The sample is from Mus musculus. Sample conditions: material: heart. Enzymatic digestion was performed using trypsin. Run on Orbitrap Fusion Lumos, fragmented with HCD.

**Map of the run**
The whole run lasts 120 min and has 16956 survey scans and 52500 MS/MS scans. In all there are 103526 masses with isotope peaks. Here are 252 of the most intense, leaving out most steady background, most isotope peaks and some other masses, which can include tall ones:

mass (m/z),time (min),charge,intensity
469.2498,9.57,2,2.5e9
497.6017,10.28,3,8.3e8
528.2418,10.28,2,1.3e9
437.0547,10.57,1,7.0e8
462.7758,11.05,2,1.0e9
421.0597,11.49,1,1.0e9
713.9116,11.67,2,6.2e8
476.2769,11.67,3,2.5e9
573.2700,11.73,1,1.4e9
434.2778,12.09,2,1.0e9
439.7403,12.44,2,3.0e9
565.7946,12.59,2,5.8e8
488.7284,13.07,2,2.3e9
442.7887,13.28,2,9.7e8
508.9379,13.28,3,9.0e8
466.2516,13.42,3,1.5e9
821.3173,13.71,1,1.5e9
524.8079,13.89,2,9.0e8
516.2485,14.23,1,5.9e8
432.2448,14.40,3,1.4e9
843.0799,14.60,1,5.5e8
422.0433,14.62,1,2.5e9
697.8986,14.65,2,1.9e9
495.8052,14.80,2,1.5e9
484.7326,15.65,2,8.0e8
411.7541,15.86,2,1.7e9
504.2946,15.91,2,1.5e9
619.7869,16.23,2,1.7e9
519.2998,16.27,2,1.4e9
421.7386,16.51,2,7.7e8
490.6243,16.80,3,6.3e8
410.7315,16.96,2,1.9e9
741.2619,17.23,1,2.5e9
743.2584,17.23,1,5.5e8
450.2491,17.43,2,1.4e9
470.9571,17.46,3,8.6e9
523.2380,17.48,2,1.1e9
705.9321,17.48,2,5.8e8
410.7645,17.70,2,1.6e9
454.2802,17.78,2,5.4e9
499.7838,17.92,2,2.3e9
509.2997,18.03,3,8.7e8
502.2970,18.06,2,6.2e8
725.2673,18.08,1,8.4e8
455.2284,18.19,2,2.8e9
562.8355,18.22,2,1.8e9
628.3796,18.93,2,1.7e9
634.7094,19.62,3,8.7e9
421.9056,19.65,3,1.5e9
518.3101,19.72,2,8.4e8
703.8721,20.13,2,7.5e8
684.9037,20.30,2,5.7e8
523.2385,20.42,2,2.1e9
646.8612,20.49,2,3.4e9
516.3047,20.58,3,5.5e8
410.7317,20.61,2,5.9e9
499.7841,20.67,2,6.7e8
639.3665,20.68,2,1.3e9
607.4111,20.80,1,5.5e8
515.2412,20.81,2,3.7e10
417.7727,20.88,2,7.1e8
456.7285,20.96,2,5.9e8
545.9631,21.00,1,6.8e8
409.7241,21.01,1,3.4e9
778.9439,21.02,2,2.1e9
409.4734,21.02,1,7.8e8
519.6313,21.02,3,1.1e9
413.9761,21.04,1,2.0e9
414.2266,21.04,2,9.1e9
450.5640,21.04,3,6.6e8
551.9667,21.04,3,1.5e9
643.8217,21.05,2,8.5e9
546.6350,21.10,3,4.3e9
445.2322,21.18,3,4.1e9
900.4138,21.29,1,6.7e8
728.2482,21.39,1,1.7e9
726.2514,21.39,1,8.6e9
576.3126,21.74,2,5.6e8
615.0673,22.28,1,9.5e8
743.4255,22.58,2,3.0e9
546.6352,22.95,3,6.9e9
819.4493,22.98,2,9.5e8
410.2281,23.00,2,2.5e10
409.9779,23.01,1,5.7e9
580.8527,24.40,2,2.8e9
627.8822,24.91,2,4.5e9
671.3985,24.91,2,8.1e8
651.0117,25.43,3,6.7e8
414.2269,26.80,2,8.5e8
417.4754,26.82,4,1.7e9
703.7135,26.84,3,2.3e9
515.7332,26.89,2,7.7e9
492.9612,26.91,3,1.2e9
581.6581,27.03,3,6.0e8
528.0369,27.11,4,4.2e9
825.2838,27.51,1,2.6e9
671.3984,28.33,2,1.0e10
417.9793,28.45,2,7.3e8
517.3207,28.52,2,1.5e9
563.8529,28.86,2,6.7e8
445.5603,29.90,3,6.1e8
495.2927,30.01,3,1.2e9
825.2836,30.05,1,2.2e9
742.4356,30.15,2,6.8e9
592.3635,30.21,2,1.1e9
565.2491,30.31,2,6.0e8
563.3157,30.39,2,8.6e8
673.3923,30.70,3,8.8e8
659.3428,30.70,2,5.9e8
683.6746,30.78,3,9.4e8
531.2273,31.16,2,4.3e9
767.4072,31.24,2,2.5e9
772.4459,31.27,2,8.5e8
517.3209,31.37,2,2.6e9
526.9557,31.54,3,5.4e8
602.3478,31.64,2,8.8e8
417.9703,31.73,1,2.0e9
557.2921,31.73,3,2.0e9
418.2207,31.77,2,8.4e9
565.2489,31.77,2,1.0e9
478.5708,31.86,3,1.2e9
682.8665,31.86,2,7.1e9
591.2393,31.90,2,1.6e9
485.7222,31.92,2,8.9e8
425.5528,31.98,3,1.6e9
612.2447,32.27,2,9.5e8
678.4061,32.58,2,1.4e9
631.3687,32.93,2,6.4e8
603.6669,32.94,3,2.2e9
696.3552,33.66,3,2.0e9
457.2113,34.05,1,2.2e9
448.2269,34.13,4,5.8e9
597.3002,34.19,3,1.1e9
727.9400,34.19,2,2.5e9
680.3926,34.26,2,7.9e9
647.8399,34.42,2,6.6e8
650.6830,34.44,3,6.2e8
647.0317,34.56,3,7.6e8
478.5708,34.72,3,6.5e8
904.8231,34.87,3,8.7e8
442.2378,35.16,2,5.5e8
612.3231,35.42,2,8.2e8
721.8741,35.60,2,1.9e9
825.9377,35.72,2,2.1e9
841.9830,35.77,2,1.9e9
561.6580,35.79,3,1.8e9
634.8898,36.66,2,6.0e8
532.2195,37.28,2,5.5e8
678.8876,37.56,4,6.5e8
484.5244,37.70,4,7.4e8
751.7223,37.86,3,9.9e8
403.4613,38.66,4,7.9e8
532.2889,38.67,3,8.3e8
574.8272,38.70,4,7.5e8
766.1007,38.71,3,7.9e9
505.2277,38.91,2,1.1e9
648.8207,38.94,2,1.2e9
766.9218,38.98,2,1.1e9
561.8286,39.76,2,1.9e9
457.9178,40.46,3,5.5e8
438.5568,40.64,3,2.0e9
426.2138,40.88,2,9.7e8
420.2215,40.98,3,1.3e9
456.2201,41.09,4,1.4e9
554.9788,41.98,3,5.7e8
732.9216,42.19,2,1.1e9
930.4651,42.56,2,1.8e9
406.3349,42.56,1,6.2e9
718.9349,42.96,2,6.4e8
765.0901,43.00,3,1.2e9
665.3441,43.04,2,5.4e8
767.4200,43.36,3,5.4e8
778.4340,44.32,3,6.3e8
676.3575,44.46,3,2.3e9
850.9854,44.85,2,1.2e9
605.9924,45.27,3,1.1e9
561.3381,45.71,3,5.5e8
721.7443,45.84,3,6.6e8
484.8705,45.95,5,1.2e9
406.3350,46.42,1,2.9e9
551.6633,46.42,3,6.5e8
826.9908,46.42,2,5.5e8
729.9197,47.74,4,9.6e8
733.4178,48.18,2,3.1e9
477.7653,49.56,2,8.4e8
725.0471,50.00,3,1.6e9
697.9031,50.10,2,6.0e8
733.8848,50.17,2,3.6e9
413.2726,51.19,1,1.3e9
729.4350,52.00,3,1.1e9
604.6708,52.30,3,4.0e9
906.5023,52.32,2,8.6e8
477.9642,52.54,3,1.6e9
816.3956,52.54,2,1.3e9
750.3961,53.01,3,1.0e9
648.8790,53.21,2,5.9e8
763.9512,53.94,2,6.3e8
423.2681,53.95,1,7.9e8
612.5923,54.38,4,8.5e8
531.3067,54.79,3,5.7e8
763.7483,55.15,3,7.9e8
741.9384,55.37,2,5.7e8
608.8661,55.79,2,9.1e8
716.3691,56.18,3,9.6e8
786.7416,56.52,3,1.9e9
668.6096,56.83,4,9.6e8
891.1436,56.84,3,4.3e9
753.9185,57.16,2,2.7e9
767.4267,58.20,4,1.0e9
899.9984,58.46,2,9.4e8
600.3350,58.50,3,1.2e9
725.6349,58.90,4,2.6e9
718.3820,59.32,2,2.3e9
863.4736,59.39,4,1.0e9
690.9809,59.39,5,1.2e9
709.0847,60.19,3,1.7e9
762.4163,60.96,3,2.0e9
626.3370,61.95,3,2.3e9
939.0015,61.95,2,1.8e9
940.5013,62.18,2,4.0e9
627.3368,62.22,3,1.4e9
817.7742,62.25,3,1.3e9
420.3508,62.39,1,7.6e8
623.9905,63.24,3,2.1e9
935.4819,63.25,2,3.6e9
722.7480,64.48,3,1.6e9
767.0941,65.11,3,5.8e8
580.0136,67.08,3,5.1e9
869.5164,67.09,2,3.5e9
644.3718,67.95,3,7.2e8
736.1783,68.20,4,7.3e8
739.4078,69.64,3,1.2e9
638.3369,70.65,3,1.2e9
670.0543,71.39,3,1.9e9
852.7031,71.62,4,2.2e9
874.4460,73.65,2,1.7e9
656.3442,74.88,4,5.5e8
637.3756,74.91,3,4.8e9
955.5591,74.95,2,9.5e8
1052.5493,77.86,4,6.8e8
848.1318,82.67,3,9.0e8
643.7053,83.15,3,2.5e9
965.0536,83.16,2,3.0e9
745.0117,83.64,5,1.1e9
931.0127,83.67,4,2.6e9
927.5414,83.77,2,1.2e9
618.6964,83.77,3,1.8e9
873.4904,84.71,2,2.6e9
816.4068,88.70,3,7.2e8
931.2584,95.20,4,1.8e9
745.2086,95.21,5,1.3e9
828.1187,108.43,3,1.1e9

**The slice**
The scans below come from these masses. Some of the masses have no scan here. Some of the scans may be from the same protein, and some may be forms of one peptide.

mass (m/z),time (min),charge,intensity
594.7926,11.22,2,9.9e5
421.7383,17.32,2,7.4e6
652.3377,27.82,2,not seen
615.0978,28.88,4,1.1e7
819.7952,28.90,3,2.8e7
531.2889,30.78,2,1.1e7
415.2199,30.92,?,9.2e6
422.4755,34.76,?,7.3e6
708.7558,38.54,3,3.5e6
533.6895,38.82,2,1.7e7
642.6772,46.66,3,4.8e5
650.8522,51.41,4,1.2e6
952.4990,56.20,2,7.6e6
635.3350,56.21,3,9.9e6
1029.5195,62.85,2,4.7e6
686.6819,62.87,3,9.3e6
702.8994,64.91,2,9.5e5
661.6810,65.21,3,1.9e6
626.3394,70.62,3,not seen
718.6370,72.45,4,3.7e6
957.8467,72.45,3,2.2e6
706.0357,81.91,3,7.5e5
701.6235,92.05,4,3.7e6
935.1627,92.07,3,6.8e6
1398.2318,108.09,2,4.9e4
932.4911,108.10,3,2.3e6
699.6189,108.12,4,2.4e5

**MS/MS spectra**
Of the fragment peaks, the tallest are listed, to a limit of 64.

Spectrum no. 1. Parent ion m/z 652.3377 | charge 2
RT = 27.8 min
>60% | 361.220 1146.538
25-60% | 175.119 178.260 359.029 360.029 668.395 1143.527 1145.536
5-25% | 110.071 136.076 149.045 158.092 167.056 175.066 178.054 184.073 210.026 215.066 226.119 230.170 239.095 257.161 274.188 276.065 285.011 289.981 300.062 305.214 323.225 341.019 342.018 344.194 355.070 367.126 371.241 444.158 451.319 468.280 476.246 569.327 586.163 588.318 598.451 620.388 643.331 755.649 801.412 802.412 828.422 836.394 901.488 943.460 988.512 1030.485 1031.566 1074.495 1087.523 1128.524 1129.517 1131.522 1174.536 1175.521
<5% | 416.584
Annotated peaks: 175.119 y1 +R, 274.188 y2 +V, 361.220 y3 +S, 476.246 y4 +D, 836.394 y7 +TVC(cam), 468.280 b1 +(tmtpro)-Y, 569.327 b2 +T, 668.395 b3 +V, 828.422 b4 +C(cam), 943.460 b5 +D, 1030.485 b6 +S, 158.092 y1-NH3, 257.161 y2-NH3, 344.194 y3-NH3, 643.331 prec-H2O 2+, 136.076 immonium Y, 305.214 tag ion
Matches:
#1 (tmtpro)-YTVC(cam)DSVR: 0.99
From: Prothrombin (F2, P19221)

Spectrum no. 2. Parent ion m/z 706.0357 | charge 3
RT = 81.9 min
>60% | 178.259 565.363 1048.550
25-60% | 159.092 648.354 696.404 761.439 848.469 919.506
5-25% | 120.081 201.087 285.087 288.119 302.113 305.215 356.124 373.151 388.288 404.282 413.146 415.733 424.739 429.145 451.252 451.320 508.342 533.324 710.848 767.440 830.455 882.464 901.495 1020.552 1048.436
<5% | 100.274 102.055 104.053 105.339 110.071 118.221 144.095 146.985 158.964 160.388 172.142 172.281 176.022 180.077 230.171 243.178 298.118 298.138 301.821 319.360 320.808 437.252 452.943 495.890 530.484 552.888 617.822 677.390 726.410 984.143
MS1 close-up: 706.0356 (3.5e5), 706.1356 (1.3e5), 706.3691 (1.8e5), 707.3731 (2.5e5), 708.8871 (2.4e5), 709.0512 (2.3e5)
Annotated peaks: 451.320 y1 +K(tmtpro), 508.342 y2 +G, 565.363 y3 +G, 696.404 y4 +M, 767.440 y5 +A, 882.464 y6 +D, 404.282 b1 +(tmtpro)-V, 533.324 b2 +E, 648.354 b3 +D, 761.439 b4 +L, 848.469 b5 +S, 919.506 b6 +A, 1048.550 b7 +E, 830.455 b5-H2O, 901.495 b6-H2O, 1020.552 a7, 201.087 int AE, 288.119 int SAE, 302.113 int WD, 373.151 int WDA, 102.055 immonium E, 104.053 immonium M, 159.092 immonium W, 305.215 tag ion
Matches:
#1 (tmtpro)-VEDLSAEWDAMGGK(tmtpro): 0.99
From: Fibronectin type III and SPRY domain-containing protein 1 (Fsd1, Q7TPM6)

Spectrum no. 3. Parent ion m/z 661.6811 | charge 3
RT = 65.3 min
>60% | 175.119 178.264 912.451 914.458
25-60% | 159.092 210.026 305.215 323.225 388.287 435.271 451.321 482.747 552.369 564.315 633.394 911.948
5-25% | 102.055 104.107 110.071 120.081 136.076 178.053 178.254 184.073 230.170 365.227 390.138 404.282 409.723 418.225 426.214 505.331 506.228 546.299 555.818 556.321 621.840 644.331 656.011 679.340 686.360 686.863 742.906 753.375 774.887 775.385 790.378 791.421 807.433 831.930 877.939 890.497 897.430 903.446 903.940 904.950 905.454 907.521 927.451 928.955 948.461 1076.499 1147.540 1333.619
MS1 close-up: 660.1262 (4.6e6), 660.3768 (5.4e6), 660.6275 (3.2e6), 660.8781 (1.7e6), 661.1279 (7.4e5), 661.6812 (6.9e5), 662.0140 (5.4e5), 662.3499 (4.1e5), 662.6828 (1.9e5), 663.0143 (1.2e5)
Annotated peaks: 175.119 y1 +R, 435.271 y3 +LF, 564.315 y4 +E, 679.340 y5 +D, 418.225 y6 2+ +R, 482.747 y7 2+ +E, 790.378 y12 2+, 404.282 b1 +(tmtpro)-V, 505.331 b2 +T, 633.394 b3 +Q, 890.497 b5 +WA, 774.887 b10 2+, 904.950 b12 2+ +LF, 546.299 y4-H2O, 1076.499 y8-NH3, 1147.540 y9-NH3, 1333.619 y10-NH3, 644.331 b8-NH3 2+, 656.011 prec-NH3 3+, 102.055 immonium E, 120.081 immonium F, 159.092 immonium W, 305.215 tag ion, 775.385 b10 2+ isotope, 905.454 b12 2+ isotope
Matches:
#1 (tmtpro)-VTQWAEERDELFR: 0.99
From: Kinesin-like protein KIF13A (Kif13a, Q9EQW7)

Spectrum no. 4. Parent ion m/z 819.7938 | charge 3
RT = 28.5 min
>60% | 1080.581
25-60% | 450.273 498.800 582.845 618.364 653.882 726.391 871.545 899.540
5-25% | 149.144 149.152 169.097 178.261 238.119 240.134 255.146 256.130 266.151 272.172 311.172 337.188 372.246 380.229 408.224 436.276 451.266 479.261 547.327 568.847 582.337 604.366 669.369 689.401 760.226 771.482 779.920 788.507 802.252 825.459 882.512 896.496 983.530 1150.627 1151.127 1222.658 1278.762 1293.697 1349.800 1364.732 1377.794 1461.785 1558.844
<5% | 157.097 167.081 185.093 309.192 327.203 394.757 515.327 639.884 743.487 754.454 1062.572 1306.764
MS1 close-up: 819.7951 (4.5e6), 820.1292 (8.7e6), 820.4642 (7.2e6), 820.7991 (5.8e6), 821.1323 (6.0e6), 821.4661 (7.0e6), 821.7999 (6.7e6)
Annotated peaks: 272.172 y2 +PR, 582.337 y6, 669.369 y7 +S, 726.391 y8 +G, 825.459 y9 +V, 896.496 y10 +A, 983.530 y11 +S, 1080.581 y12 +P, 1222.658 y14 +AA, 1293.697 y15 +A, 1364.732 y16 +A, 1461.785 y17 +P, 1558.844 y18 +P, 779.920 y18 2+, 771.482 b5, 899.540 b6 +Q, 450.273 b6 2+, 498.800 b7 2+ +P, 547.327 b8 2+ +P, 582.845 b9 2+ +A, 618.364 b10 2+ +A, 1306.764 b11 +A, 653.882 b11 2+, 1377.794 b12 +A, 689.401 b12 2+, 255.146 y2-NH3, 1062.572 y12-H2O, 515.327 b2-NH3, 754.454 b5-NH3, 882.512 b6-NH3, 743.487 a5, 871.545 a6, 1278.762 a11, 1349.800 a12, 157.097 int VG, 167.081 int PS-H2O, 169.097 int AP, 185.093 int PS, 238.119 int APS-H2O, 240.134 int APA, 256.130 int APS, 266.151 int PPA, 311.172 int APAA, 337.188 int PPAA, 408.224 int PPAAA, 479.261 int PPAAAA
Matches:
#1 (tmtpro)-RAPAAQPPAAAAPSAVGSPAAAPR: 0.99
From: Coiled-coil-helix-coiled-coil-helix domain-containing protein 2 (Chchd2, Q9D1L0)

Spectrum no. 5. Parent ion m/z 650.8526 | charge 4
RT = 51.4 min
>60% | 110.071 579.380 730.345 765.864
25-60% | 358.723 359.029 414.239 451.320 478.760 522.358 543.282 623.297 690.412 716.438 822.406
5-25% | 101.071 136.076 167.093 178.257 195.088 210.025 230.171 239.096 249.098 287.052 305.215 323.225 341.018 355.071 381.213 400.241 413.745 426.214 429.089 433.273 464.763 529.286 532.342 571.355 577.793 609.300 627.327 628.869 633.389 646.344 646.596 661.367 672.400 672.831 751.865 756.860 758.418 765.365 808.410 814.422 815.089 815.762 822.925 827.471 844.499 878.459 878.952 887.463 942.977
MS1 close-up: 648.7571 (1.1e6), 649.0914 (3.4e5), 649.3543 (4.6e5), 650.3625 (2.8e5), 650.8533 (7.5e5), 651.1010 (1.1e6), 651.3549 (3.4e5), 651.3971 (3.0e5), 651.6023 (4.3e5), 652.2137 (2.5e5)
Annotated peaks: 451.320 y1 +K(tmtpro), 522.358 y2 +A, 579.380 y3 +G, 716.438 y4 +H, 358.723 y4 2+, 844.499 y5 +Q, 571.355 y8 2+ +ALL, 628.869 y9 2+ +D, 758.418 y11 2+ +C(cam)V, 887.463 y13 2+ +EE, 433.273 b2 +(tmtpro)-GA, 532.342 b3 +V, 633.389 b4 +T, 690.412 b5 +G, 827.471 b6 +H, 414.239 b6 2+, 478.760 b7 2+ +E, 543.282 b8 2+ +E, 623.297 b9 2+ +C(cam), 672.831 b10 2+ +V, 730.345 b11 2+ +D, 765.864 b12 2+ +A, 822.406 b13 2+ +L, 878.952 b14 2+ +L, 942.977 b15 2+ +Q, 814.422 y12-NH3 2+, 878.459 y13-H2O 2+, 672.400 b5-H2O, 756.860 b12-H2O 2+, 646.344 prec-H2O 4+, 646.596 prec-NH3 4+, 167.093 int GH-CO, 195.088 int GH, 101.071 immonium Q, 110.071 immonium H, 305.215 tag ion
Matches:
#1 (tmtpro)-GAVTGHEEC(cam)VDALLQHGAK(tmtpro): 0.99
From: Serine/threonine-protein phosphatase 6 regulatory ankyrin repeat subunit A (Ankrd28, Q505D1)

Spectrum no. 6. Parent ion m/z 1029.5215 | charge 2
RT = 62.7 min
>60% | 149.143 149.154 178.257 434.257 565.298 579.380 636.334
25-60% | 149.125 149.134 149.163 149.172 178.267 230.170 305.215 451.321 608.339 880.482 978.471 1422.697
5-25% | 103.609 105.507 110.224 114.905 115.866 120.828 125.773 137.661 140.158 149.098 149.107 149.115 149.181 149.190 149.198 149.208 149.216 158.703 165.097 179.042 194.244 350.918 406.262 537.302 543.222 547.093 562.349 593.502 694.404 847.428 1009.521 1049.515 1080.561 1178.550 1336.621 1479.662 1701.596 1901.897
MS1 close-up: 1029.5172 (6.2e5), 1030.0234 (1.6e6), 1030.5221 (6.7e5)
Annotated peaks: 451.321 y1 +K(tmtpro), 579.380 y2 +Q, 694.404 y3 +D, 880.482 y4 +W, 1009.521 y5 +E, 1080.561 y6 +A, 1422.697 y9 +PNM, 434.257 b1 +(tmtpro)-E, 565.298 b2 +M, 636.334 b3 +A, 847.428 b5 +PN, 978.471 b6 +M, 1049.515 b7 +A, 1178.550 b8 +E, 1479.662 b10 +WD, 562.349 y2-NH3, 406.262 a1, 537.302 a2, 608.339 a3, 543.222 int PNMAE, 305.215 tag ion
Matches:
#1 (tmtpro)-EMAPNMAEWDQK(tmtpro): 0.99
From: Isobutyryl-CoA dehydrogenase, mitochondrial (Acad8, Q9D7B6)

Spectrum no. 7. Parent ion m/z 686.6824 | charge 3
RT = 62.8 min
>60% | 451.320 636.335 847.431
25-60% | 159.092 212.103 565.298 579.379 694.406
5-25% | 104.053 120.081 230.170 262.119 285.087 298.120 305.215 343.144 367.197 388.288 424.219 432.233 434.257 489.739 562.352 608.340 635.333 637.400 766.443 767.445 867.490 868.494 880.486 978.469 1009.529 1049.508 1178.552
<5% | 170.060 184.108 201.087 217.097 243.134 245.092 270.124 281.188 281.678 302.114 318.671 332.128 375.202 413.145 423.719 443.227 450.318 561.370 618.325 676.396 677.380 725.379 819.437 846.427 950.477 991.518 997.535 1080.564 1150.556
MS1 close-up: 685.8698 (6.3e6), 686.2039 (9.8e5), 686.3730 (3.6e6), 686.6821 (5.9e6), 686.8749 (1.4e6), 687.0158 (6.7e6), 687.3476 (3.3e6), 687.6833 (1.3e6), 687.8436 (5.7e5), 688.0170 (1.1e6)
The same neutral mass as scan 6, in a different charge state and at about the same time. Recurring here: that scan's b7, b8, y1, y2, y3, y4, y5 and y6.
Annotated peaks: 451.320 y1 +K(tmtpro), 579.379 y2 +Q, 694.406 y3 +D, 880.486 y4 +W, 1009.529 y5 +E, 1080.564 y6 +A, 434.257 b1 +(tmtpro)-E, 565.298 b2 +M, 636.335 b3 +A, 847.431 b5 +PN, 978.469 b6 +M, 1049.508 b7 +A, 1178.552 b8 +E, 561.370 y2-H2O, 562.352 y2-NH3, 281.678 y2-NH3 2+, 676.396 y3-H2O, 677.380 y3-NH3, 432.233 y4-NH3 2+, 991.518 y5-H2O, 618.325 b3-H2O, 608.340 a3, 819.437 a5, 950.477 a6, 1150.556 a8, 184.108 int PN-CO, 201.087 int AE, 212.103 int PN, 302.114 int WD, 332.128 int MAE, 343.144 int PNM, 104.053 immonium M, 159.092 immonium W, 305.215 tag ion
Matches:
#1 (tmtpro)-EMAPNMAEWDQK(tmtpro): 0.99
From: Isobutyryl-CoA dehydrogenase, mitochondrial (Acad8, Q9D7B6)

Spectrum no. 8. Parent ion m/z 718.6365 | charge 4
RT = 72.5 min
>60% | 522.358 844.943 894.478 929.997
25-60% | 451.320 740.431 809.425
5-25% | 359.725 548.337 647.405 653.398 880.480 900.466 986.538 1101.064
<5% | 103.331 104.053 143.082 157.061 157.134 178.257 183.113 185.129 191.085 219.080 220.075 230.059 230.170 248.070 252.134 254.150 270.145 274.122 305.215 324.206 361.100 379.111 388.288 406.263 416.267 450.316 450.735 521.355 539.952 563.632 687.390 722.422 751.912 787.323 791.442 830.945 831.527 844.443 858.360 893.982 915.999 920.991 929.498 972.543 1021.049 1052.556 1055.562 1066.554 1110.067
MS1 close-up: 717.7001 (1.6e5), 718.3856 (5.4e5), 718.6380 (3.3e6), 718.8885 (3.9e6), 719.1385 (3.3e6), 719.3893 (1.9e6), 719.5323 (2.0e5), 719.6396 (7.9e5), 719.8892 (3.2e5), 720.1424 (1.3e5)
Annotated peaks: 451.320 y1 +K(tmtpro), 522.358 y2 +A, 653.398 y3 +M, 740.431 y4 +S, 900.466 y5 +C(cam), 450.735 y5 2+, 406.263 b1 +(tmtpro)-T, 548.337 b3 +AA, 647.405 b4 +V, 831.527 b6 +AL, 687.390 b10 2+, 751.912 b11 2+ +E, 809.425 b12 2+ +D, 844.943 b13 2+ +A, 894.478 b14 2+ +V, 929.997 b15 2+ +A, 986.538 b16 2+ +L, 1066.554 b17 2+ +C(cam), 1110.067 b18 2+ +S, 722.422 y4-H2O, 920.991 b15-H2O 2+, 1101.064 b18-H2O 2+, 143.082 int AA, 157.134 int AL-CO, 185.129 int AL, 191.085 int SM-CO, 219.080 int SM, 220.075 int C(cam)S-CO, 230.059 int C(cam)S-H2O, 248.070 int C(cam)S, 274.122 int LC(cam), 361.100 int C(cam)SM-H2O, 379.111 int C(cam)SM, 104.053 immonium M, 305.215 tag ion
Matches:
#1 (tmtpro)-TAAVALQEEREDAVALC(cam)SMAK(tmtpro): 0.99
From: Isobutyryl-CoA dehydrogenase, mitochondrial (Acad8, Q9D7B6)

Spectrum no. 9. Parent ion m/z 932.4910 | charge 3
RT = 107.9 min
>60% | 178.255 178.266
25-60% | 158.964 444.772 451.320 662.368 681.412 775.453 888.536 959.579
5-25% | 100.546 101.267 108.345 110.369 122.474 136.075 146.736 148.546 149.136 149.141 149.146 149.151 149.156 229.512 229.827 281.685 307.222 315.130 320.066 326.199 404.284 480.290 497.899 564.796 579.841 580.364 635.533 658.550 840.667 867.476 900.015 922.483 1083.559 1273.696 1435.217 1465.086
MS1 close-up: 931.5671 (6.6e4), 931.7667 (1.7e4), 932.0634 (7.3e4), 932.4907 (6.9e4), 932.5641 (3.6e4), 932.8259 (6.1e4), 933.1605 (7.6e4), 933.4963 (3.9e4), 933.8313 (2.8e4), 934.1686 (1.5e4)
Annotated peaks: 451.320 y1 +K(tmtpro), 580.364 y2 +E, 681.412 y3 +T, 867.476 y5 +GE, 1083.559 y7 +ES, 404.284 b1 +(tmtpro)-V, 662.368 b3 +EE, 775.453 b4 +I, 888.536 b5 +L, 959.579 b6 +A, 1273.696 b9 +QAD, 315.130 int QAD, 136.075 immonium Y
Matches:
#1 (tmtpro)-VEEILAQADYLYESGETEK(tmtpro): 0.99
From: Regulator of microtubule dynamics protein 1 (Rmdn1, Q9DCV4)

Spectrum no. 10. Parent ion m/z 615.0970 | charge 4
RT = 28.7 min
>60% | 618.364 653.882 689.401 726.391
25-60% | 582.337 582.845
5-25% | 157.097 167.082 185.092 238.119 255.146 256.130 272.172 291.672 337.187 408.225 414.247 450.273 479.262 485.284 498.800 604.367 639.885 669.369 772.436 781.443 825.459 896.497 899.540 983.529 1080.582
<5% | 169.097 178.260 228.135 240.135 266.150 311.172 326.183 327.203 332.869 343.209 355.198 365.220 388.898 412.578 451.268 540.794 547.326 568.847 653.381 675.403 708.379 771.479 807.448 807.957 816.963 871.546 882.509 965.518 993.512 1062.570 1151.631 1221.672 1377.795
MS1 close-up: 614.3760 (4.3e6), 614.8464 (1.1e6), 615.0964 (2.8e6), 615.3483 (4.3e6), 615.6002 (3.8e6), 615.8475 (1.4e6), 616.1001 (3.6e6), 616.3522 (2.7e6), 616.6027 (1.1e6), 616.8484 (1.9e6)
The same neutral mass as scan 4, at another charge and at about the same time. Shared peaks include that scan's y2, y6, y7, y8, y9, y10, y11 and y12.
Annotated peaks: 272.172 y2 +PR, 343.209 y3 +A, 414.247 y4 +A, 485.284 y5 +A, 582.337 y6 +P, 291.672 y6 2+, 669.369 y7 +S, 726.391 y8 +G, 825.459 y9 +V, 896.497 y10 +A, 983.529 y11 +S, 1080.582 y12 +P, 540.794 y12 2+, 771.479 b5, 899.540 b6 +Q, 450.273 b6 2+, 498.800 b7 2+ +P, 547.326 b8 2+ +P, 582.845 b9 2+ +A, 618.364 b10 2+ +A, 653.882 b11 2+ +A, 1377.795 b12 +A, 689.401 b12 2+, 781.443 b14 2+ +PS, 816.963 b15 2+ +A, 255.146 y2-NH3, 326.183 y3-NH3, 708.379 y8-H2O, 807.448 y9-H2O, 965.518 y11-H2O, 1062.570 y12-H2O, 882.509 b6-NH3, 772.436 b14-H2O 2+, 807.957 b15-H2O 2+, 871.546 a6, 157.097 int VG, 167.082 int PS-H2O, 169.097 int AP, 185.092 int PS, 228.135 int AVG, 238.119 int APS-H2O, 240.135 int APA, 256.130 int APS, 266.150 int PPA, 311.172 int APAA, 337.187 int PPAA, 355.198 int PSAV, 408.225 int PPAAA, 479.262 int PPAAAA
Matches:
#1 (tmtpro)-RAPAAQPPAAAAPSAVGSPAAAPR: 0.99
From: Coiled-coil-helix-coiled-coil-helix domain-containing protein 2 (Chchd2, Q9D1L0)

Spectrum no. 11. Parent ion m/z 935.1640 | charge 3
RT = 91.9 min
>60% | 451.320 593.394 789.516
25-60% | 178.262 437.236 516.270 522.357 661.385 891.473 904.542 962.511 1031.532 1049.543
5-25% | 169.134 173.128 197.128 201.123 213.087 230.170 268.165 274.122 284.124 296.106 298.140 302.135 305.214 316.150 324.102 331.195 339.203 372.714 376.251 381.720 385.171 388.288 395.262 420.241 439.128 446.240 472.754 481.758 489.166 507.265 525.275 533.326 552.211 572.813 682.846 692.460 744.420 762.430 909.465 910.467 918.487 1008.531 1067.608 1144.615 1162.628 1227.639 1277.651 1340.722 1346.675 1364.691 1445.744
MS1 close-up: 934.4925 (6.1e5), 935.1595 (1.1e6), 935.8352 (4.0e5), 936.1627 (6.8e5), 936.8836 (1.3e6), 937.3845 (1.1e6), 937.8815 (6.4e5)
Annotated peaks: 451.320 y1 +K(tmtpro), 522.357 y2 +A, 593.394 y3 +A, 692.460 y4 +V, 789.516 y5 +P, 395.262 y5 2+, 904.542 y6 +D, 1067.608 y7 +Y, 1227.639 y8 +C(cam), 1340.722 y9 +L, 420.241 b1 +(tmtpro)-D, 533.326 b2 +L, 661.385 b3 +Q, 762.430 b4 +T, 891.473 b5 +E, 962.511 b6 +A, 1049.543 b7 +S, 1162.628 b8 +L, 1277.651 b9 +D, 1364.691 b10 +S, 744.420 b4-H2O, 1031.532 b7-H2O, 1144.615 b8-H2O, 1346.675 b10-H2O, 1445.744 b11-H2O, 169.134 int PV-CO, 173.128 int SL-CO, 197.128 int PV, 201.123 int SL, 213.087 int DP, 268.165 int PVA, 274.122 int LC(cam), 284.124 int TEA-H2O, 296.106 int C(cam)Y-CO, 298.140 int SLD-H2O, 302.135 int TEA, 316.150 int SLD, 324.102 int C(cam)Y, 339.203 int PVAA, 439.128 int C(cam)YD, 552.211 int LC(cam)YD, 305.214 tag ion
Matches:
#1 (tmtpro)-DLQTEASLDSVLC(cam)YDPVAAK(tmtpro): 0.99
From: Kelch-like protein 41 (Klhl41, A2AUC9)

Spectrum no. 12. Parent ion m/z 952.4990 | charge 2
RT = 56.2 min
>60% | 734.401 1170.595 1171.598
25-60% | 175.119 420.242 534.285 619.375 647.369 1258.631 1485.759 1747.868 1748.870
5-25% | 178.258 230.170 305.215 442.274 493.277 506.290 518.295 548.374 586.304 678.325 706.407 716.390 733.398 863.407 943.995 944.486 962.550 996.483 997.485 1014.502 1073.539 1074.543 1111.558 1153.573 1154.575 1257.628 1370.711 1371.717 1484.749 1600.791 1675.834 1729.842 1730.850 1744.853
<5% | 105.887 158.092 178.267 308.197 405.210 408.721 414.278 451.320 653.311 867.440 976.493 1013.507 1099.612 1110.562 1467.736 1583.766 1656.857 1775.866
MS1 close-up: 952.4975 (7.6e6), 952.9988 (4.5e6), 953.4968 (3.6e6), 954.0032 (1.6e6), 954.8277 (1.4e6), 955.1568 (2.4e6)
Annotated peaks: 175.119 y1 +R, 405.210 y3 +TE, 518.295 y4 +L, 678.325 y5 +C(cam), 863.407 y7 +GQ, 976.493 y8 +L, 1073.539 y9 +P, 1170.595 y10 +P, 1257.628 y11 +S, 1370.711 y12 +L, 1484.749 y13 +N, 420.242 b1 +(tmtpro)-D, 534.285 b2 +N, 647.369 b3 +L, 734.401 b4 +S, 158.092 y1-NH3, 1153.573 y10-NH3, 1467.736 y13-NH3, 716.390 b4-H2O, 506.290 a2, 619.375 a3, 706.407 a4, 308.197 int PPL, 493.277 int PPLGQ, 653.311 int PPLGQC(cam), 305.215 tag ion, 1154.575 y10-NH3 isotope, 1258.631 y11 isotope, 1371.717 y12 isotope
Matches:
#1 (tmtpro)-DNLSPPLGQC(cam)LTER: 0.99
From: Prothrombin (F2, P19221)

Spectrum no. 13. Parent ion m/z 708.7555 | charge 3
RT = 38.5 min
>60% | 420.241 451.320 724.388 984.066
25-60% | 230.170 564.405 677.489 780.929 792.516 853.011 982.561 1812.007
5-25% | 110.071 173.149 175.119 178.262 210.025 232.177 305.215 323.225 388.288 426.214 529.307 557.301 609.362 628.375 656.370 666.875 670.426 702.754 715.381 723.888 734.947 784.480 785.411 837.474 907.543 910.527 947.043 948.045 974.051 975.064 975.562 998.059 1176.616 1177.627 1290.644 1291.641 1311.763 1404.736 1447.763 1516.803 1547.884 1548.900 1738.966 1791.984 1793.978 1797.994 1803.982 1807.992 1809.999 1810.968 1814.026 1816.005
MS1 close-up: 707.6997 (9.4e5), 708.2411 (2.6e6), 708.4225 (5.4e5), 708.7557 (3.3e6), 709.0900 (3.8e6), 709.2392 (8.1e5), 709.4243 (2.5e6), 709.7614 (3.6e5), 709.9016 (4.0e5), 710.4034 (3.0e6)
Annotated peaks: 451.320 y1 +K(tmtpro), 564.405 y2 +I, 677.489 y3 +I, 792.516 y4 +D, 907.543 y5 +D, 670.426 y6 2+ +K(tmtpro), 734.947 y7 2+ +E, 784.480 y8 2+ +V, 853.011 y9 2+ +H, 420.241 b1 +(tmtpro)-D, 557.301 b2 +H, 656.370 b3 +V, 785.411 b4 +E, 609.362 b5 2+ +K(tmtpro), 666.875 b6 2+ +D, 1447.763 b7 +D, 724.388 b7 2+, 780.929 b8 2+ +I, 837.474 b9 2+ +I, 715.381 b7-H2O 2+, 529.307 a2, 628.375 a3, 702.754 prec-H2O 3+, 110.071 immonium H, 305.215 tag ion
Matches:
#1 (tmtpro)-DHVEK(tmtpro)DDIIK(tmtpro): 0.99
From: Kelch-like protein 41 (Klhl41, A2AUC9)

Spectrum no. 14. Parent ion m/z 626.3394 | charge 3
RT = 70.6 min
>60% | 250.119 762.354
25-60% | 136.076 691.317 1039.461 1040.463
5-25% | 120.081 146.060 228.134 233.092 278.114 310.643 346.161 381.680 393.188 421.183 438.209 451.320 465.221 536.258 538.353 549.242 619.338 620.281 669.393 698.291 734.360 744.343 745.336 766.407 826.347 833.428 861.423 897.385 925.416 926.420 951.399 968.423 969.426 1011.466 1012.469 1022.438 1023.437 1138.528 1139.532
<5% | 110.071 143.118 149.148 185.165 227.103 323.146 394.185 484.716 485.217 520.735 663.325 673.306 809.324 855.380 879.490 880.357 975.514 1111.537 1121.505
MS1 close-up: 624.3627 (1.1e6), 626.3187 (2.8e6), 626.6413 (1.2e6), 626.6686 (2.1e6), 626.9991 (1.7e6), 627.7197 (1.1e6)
Annotated peaks: 451.320 y1 +K(tmtpro), 538.353 y2 +S, 669.393 y3 +M, 619.338 b3 +(tmtpro)-EAN, 766.407 b4 +F, 879.490 b5 +L, 120.081 immonium F
Matches:
#1 (tmtpro)-EANFLAEEMSK(tmtpro): 0.90
From: Kinesin-like protein KIF13A (Kif13a, Q9EQW7)

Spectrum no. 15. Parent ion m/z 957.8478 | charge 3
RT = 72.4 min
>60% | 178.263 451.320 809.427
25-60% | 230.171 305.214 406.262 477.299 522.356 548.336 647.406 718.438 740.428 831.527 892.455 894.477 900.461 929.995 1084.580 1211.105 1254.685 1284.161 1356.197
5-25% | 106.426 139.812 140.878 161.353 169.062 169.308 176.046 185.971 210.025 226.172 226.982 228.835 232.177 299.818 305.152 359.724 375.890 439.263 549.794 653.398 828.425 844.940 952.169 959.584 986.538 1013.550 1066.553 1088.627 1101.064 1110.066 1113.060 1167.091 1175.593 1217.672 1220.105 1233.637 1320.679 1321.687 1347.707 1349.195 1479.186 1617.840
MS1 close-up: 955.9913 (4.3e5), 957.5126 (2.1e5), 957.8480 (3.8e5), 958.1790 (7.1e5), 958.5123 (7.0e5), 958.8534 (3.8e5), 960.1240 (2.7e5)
The same neutral mass as scan 8, at another charge and at about the same time. Shared peaks include scan 8's b16 2+, b17 2+, b18 2+, y1, y2, y3, y4 and y5.
Annotated peaks: 451.320 y1 +K(tmtpro), 522.356 y2 +A, 653.398 y3 +M, 740.428 y4 +S, 900.461 y5 +C(cam), 1013.550 y6 +L, 1084.580 y7 +A, 1254.685 y9 +AV, 892.455 y13 2+, 1113.060 y17 2+, 1233.637 y20 2+ +AAV, 406.262 b1 +(tmtpro)-T, 477.299 b2 +A, 548.336 b3 +A, 647.406 b4 +V, 718.438 b5 +A, 831.527 b6 +L, 959.584 b7 +Q, 1088.627 b8 +E, 1217.672 b9 +E, 1617.840 b12 +RED, 809.427 b12 2+, 844.940 b13 2+ +A, 894.477 b14 2+ +V, 929.995 b15 2+ +A, 986.538 b16 2+ +L, 1066.553 b17 2+ +C(cam), 1110.066 b18 2+ +S, 1175.593 b19 2+ +M, 1211.105 b20 2+ +A, 1101.064 b18-H2O 2+, 952.169 prec-NH3 3+, 305.214 tag ion
Matches:
#1 (tmtpro)-TAAVALQEEREDAVALC(cam)SMAK(tmtpro): 0.99
From: Isobutyryl-CoA dehydrogenase, mitochondrial (Acad8, Q9D7B6)

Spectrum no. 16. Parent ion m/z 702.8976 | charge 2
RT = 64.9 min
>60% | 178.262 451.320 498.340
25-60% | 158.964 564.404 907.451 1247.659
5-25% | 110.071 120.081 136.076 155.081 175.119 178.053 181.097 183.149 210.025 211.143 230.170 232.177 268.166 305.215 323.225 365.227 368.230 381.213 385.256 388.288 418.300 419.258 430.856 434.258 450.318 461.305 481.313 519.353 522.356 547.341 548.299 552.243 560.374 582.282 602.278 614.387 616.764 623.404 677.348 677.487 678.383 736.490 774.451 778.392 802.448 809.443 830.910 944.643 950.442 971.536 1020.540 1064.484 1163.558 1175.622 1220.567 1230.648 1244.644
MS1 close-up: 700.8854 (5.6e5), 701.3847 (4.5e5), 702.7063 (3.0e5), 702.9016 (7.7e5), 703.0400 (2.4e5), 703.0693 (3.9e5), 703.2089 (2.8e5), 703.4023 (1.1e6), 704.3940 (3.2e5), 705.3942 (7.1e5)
Annotated peaks: 175.119 y1 +R, 385.256 y3 +PI, 498.340 y4 +I, 971.536 y8, 434.258 b1 +(tmtpro)-E, 547.341 b2 +I, 678.383 b3 +M, 907.451 b5 +ND, 1020.540 b6 +I, 368.230 y3-NH3, 481.313 y4-NH3, 305.215 tag ion
Matches:
#1 (tmtpro)-EIMNDIPIR: 0.99
From: mRNA (2'-O-methyladenosine-N(6)-)-methyltransferase (Pcif1, P59114)

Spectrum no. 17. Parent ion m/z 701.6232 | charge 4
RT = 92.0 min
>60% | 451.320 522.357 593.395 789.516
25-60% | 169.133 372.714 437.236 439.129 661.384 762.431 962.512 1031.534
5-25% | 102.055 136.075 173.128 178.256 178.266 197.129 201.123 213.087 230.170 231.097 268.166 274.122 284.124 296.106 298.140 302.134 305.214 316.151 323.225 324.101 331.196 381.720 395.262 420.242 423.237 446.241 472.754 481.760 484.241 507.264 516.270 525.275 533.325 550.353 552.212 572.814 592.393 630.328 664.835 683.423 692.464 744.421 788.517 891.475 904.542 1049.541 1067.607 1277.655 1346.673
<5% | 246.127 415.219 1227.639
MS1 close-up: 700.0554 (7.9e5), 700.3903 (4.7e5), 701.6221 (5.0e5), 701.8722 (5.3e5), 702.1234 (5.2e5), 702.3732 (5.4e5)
The same neutral mass as scan 11, in a different charge state and at about the same time. The peaks in common include scan 11's y2, y3, y4, y5, y5 2+, y6, y7 and y8.
Annotated peaks: 451.320 y1 +K(tmtpro), 522.357 y2 +A, 593.395 y3 +A, 692.464 y4 +V, 789.516 y5 +P, 395.262 y5 2+, 904.542 y6 +D, 1067.607 y7 +Y, 1227.639 y8 +C(cam), 420.242 b1 +(tmtpro)-D, 533.325 b2 +L, 661.384 b3 +Q, 762.431 b4 +T, 891.475 b5 +E, 962.512 b6 +A, 1049.541 b7 +S, 1277.655 b9 +LD, 744.421 b4-H2O, 1031.534 b7-H2O, 1346.673 b10-H2O, 169.133 int PV-CO, 173.128 int SL-CO, 197.129 int PV, 201.123 int SL, 213.087 int DP, 231.097 int TE, 246.127 int LC(cam)-CO, 268.166 int PVA, 274.122 int LC(cam), 284.124 int TEA-H2O, 296.106 int C(cam)Y-CO, 298.140 int SLD-H2O, 302.134 int TEA, 316.151 int SLD, 324.101 int C(cam)Y, 415.219 int LDSV, 439.129 int C(cam)YD, 552.212 int LC(cam)YD, 102.055 immonium E, 136.075 immonium Y, 305.214 tag ion
Matches:
#1 (tmtpro)-DLQTEASLDSVLC(cam)YDPVAAK(tmtpro): 0.99
From: Kelch-like protein 41 (Klhl41, A2AUC9)

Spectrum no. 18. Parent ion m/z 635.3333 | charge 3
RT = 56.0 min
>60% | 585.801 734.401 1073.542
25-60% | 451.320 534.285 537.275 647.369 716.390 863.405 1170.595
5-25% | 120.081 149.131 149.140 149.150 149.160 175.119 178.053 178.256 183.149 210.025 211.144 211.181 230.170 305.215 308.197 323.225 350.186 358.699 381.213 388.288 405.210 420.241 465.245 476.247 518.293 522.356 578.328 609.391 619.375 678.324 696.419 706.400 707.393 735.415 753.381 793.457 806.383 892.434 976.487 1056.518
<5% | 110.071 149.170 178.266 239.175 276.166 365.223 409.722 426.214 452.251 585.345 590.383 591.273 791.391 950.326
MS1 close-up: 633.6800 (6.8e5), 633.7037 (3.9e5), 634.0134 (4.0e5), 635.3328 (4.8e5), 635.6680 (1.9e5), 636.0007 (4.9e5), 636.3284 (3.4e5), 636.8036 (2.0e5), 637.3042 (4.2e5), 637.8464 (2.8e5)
The same neutral mass as scan 12, at another charge and at about the same time. Shared peaks include scan 12's y1, y3, y4, y5, y7, y8, y9 and y10.
Annotated peaks: 175.119 y1 +R, 405.210 y3 +TE, 518.293 y4 +L, 678.324 y5 +C(cam), 806.383 y6 +Q, 863.405 y7 +G, 976.487 y8 +L, 1073.542 y9 +P, 537.275 y9 2+, 1170.595 y10 +P, 585.801 y10 2+, 420.241 b1 +(tmtpro)-D, 534.285 b2 +N, 647.369 b3 +L, 734.401 b4 +S, 1056.518 y9-NH3, 716.390 b4-H2O, 619.375 a3, 183.149 int PL-CO, 211.144 int PL, 308.197 int PPL, 305.215 tag ion
Matches:
#1 (tmtpro)-DNLSPPLGQC(cam)LTER: 0.99
From: Prothrombin (F2, P19221)

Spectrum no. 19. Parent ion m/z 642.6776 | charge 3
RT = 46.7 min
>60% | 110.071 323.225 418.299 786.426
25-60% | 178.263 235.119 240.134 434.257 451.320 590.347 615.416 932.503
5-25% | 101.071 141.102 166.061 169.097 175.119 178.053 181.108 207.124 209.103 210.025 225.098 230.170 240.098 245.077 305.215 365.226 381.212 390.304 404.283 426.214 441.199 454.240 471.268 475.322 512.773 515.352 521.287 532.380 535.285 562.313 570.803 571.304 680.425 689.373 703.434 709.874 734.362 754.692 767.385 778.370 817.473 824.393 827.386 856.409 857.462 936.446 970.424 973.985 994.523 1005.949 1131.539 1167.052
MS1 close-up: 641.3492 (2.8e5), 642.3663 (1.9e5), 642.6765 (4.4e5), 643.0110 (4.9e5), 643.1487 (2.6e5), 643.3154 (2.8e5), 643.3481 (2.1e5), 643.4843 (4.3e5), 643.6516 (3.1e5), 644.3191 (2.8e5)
Annotated peaks: 175.119 y1 +R, 471.268 y4 +PQA, 689.373 y6 +AF, 786.426 y7 +P, 857.462 y8 +A, 994.523 y9 +H, 404.283 b1 +(tmtpro)-V, 475.322 b2 +A, 590.347 b3 +D, 703.434 b4 +I, 817.473 b5 +N, 932.503 b6 +D, 535.285 b7 2+ +H, 570.803 b8 2+ +A, 454.240 y4-NH3, 240.134 int APA, 101.071 immonium Q, 110.071 immonium H, 305.215 tag ion, 571.304 b8 2+ isotope
Matches:
#1 (tmtpro)-VADINDHAPAFPQAR: 0.99
From: Protocadherin-16 (Dchs1, E9PVD3)

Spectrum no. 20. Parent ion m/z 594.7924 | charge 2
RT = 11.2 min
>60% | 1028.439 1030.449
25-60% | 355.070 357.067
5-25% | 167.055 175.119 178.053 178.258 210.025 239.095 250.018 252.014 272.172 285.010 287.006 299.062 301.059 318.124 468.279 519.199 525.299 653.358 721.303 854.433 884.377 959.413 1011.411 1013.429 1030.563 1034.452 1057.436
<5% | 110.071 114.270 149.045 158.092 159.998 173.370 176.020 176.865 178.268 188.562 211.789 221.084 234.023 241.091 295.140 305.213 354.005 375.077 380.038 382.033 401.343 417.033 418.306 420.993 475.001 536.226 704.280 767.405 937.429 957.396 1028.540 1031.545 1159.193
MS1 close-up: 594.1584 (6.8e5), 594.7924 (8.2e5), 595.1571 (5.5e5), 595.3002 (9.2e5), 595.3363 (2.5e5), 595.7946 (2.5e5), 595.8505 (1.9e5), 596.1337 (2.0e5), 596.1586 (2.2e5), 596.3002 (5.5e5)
Annotated peaks: 175.119 y1 +R, 536.226 y5, 721.303 y7 +GQ, 468.279 b1 +(tmtpro)-Y, 525.299 b2 +G, 653.358 b3 +Q, 767.405 b5 +GG, 854.433 b6 +S, 158.092 y1-NH3, 318.124 y2-NH3, 519.199 y5-NH3, 704.280 y7-NH3, 305.213 tag ion
Matches:
#1 (tmtpro)-YGQGGSC(cam)R: 0.90
From: Secernin-2 (Scrn2, Q8VCA8)

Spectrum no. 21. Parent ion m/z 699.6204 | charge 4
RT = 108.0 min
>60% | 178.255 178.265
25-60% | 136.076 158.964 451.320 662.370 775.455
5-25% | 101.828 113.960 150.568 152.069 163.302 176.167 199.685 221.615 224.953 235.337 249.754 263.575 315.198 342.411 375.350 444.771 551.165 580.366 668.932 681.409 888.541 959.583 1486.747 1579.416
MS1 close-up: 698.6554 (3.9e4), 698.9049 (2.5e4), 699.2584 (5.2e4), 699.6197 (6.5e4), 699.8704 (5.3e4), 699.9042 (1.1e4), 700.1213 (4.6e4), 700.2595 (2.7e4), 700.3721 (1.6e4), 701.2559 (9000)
Same neutral mass as scan 9, in a different charge state and at about the same time. Shared peaks include scan 9's b3, b4, b5, b6, y1, y2 and y3.
Annotated peaks: 451.320 y1 +K(tmtpro), 580.366 y2 +E, 681.409 y3 +T, 662.370 b3 +(tmtpro)-VEE, 775.455 b4 +I, 888.541 b5 +L, 959.583 b6 +A, 136.076 immonium Y
Matches:
#1 (tmtpro)-VEEILAQADYLYESGETEK(tmtpro): 0.90
From: Regulator of microtubule dynamics protein 1 (Rmdn1, Q9DCV4)

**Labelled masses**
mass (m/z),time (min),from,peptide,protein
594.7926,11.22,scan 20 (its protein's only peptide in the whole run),(tmtpro)-YGQGGSC(cam)R,Scrn2 (rests on one peptide)
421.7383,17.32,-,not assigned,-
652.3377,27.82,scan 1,(tmtpro)-YTVC(cam)DSVR,F2
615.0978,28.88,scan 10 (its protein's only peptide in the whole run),(tmtpro)-RAPAAQPPAAAAPSAVGSPAAAPR,Chchd2 (rests on one peptide)
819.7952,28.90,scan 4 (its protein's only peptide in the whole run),(tmtpro)-RAPAAQPPAAAAPSAVGSPAAAPR,Chchd2 (rests on one peptide)
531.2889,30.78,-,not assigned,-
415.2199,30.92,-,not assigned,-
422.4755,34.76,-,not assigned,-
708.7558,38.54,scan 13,(tmtpro)-DHVEK(tmtpro)DDIIK(tmtpro),Klhl41
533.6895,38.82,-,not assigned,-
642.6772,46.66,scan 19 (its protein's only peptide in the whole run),(tmtpro)-VADINDHAPAFPQAR,Dchs1 (rests on one peptide)
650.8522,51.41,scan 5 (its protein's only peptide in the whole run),(tmtpro)-GAVTGHEEC(cam)VDALLQHGAK(tmtpro),Ankrd28 (rests on one peptide)
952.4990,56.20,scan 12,(tmtpro)-DNLSPPLGQC(cam)LTER,F2
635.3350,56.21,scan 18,(tmtpro)-DNLSPPLGQC(cam)LTER,F2
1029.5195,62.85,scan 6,(tmtpro)-EMAPNMAEWDQK(tmtpro),Acad8
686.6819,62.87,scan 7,(tmtpro)-EMAPNMAEWDQK(tmtpro),Acad8
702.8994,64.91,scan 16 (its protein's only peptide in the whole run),(tmtpro)-EIMNDIPIR,Pcif1 (rests on one peptide)
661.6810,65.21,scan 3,(tmtpro)-VTQWAEERDELFR,Kif13a
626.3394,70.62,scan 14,(tmtpro)-EANFLAEEMSK(tmtpro),Kif13a
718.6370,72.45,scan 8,(tmtpro)-TAAVALQEEREDAVALC(cam)SMAK(tmtpro),Acad8
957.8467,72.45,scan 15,(tmtpro)-TAAVALQEEREDAVALC(cam)SMAK(tmtpro),Acad8
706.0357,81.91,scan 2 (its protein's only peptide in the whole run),(tmtpro)-VEDLSAEWDAMGGK(tmtpro),Fsd1 (rests on one peptide)
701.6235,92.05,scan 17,(tmtpro)-DLQTEASLDSVLC(cam)YDPVAAK(tmtpro),Klhl41
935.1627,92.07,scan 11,(tmtpro)-DLQTEASLDSVLC(cam)YDPVAAK(tmtpro),Klhl41
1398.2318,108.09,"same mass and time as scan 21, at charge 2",(tmtpro)-VEEILAQADYLYESGETEK(tmtpro),Rmdn1
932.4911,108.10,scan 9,(tmtpro)-VEEILAQADYLYESGETEK(tmtpro),Rmdn1
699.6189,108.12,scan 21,(tmtpro)-VEEILAQADYLYESGETEK(tmtpro),Rmdn1

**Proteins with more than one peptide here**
- Scans 1, 12 and 18: 2 peptides of Prothrombin (F2, P19221). These scans cover residues 88-95 and 206-219 of its 618 residues.
- Scans 3 and 14: 2 peptides of Kinesin-like protein KIF13A (Kif13a, Q9EQW7). These scans cover residues 660-672 and 691-701 of its 1749 residues.
- Scans 6, 7, 8 and 15: 2 peptides of Isobutyryl-CoA dehydrogenase, mitochondrial (Acad8, Q9D7B6). These scans cover residues 57-68 and 333-353 of its 413 residues.
- Scans 11, 13 and 17: 2 peptides of Kelch-like protein 41 (Klhl41, A2AUC9). These scans cover residues 234-243 and 407-426 of its 606 residues.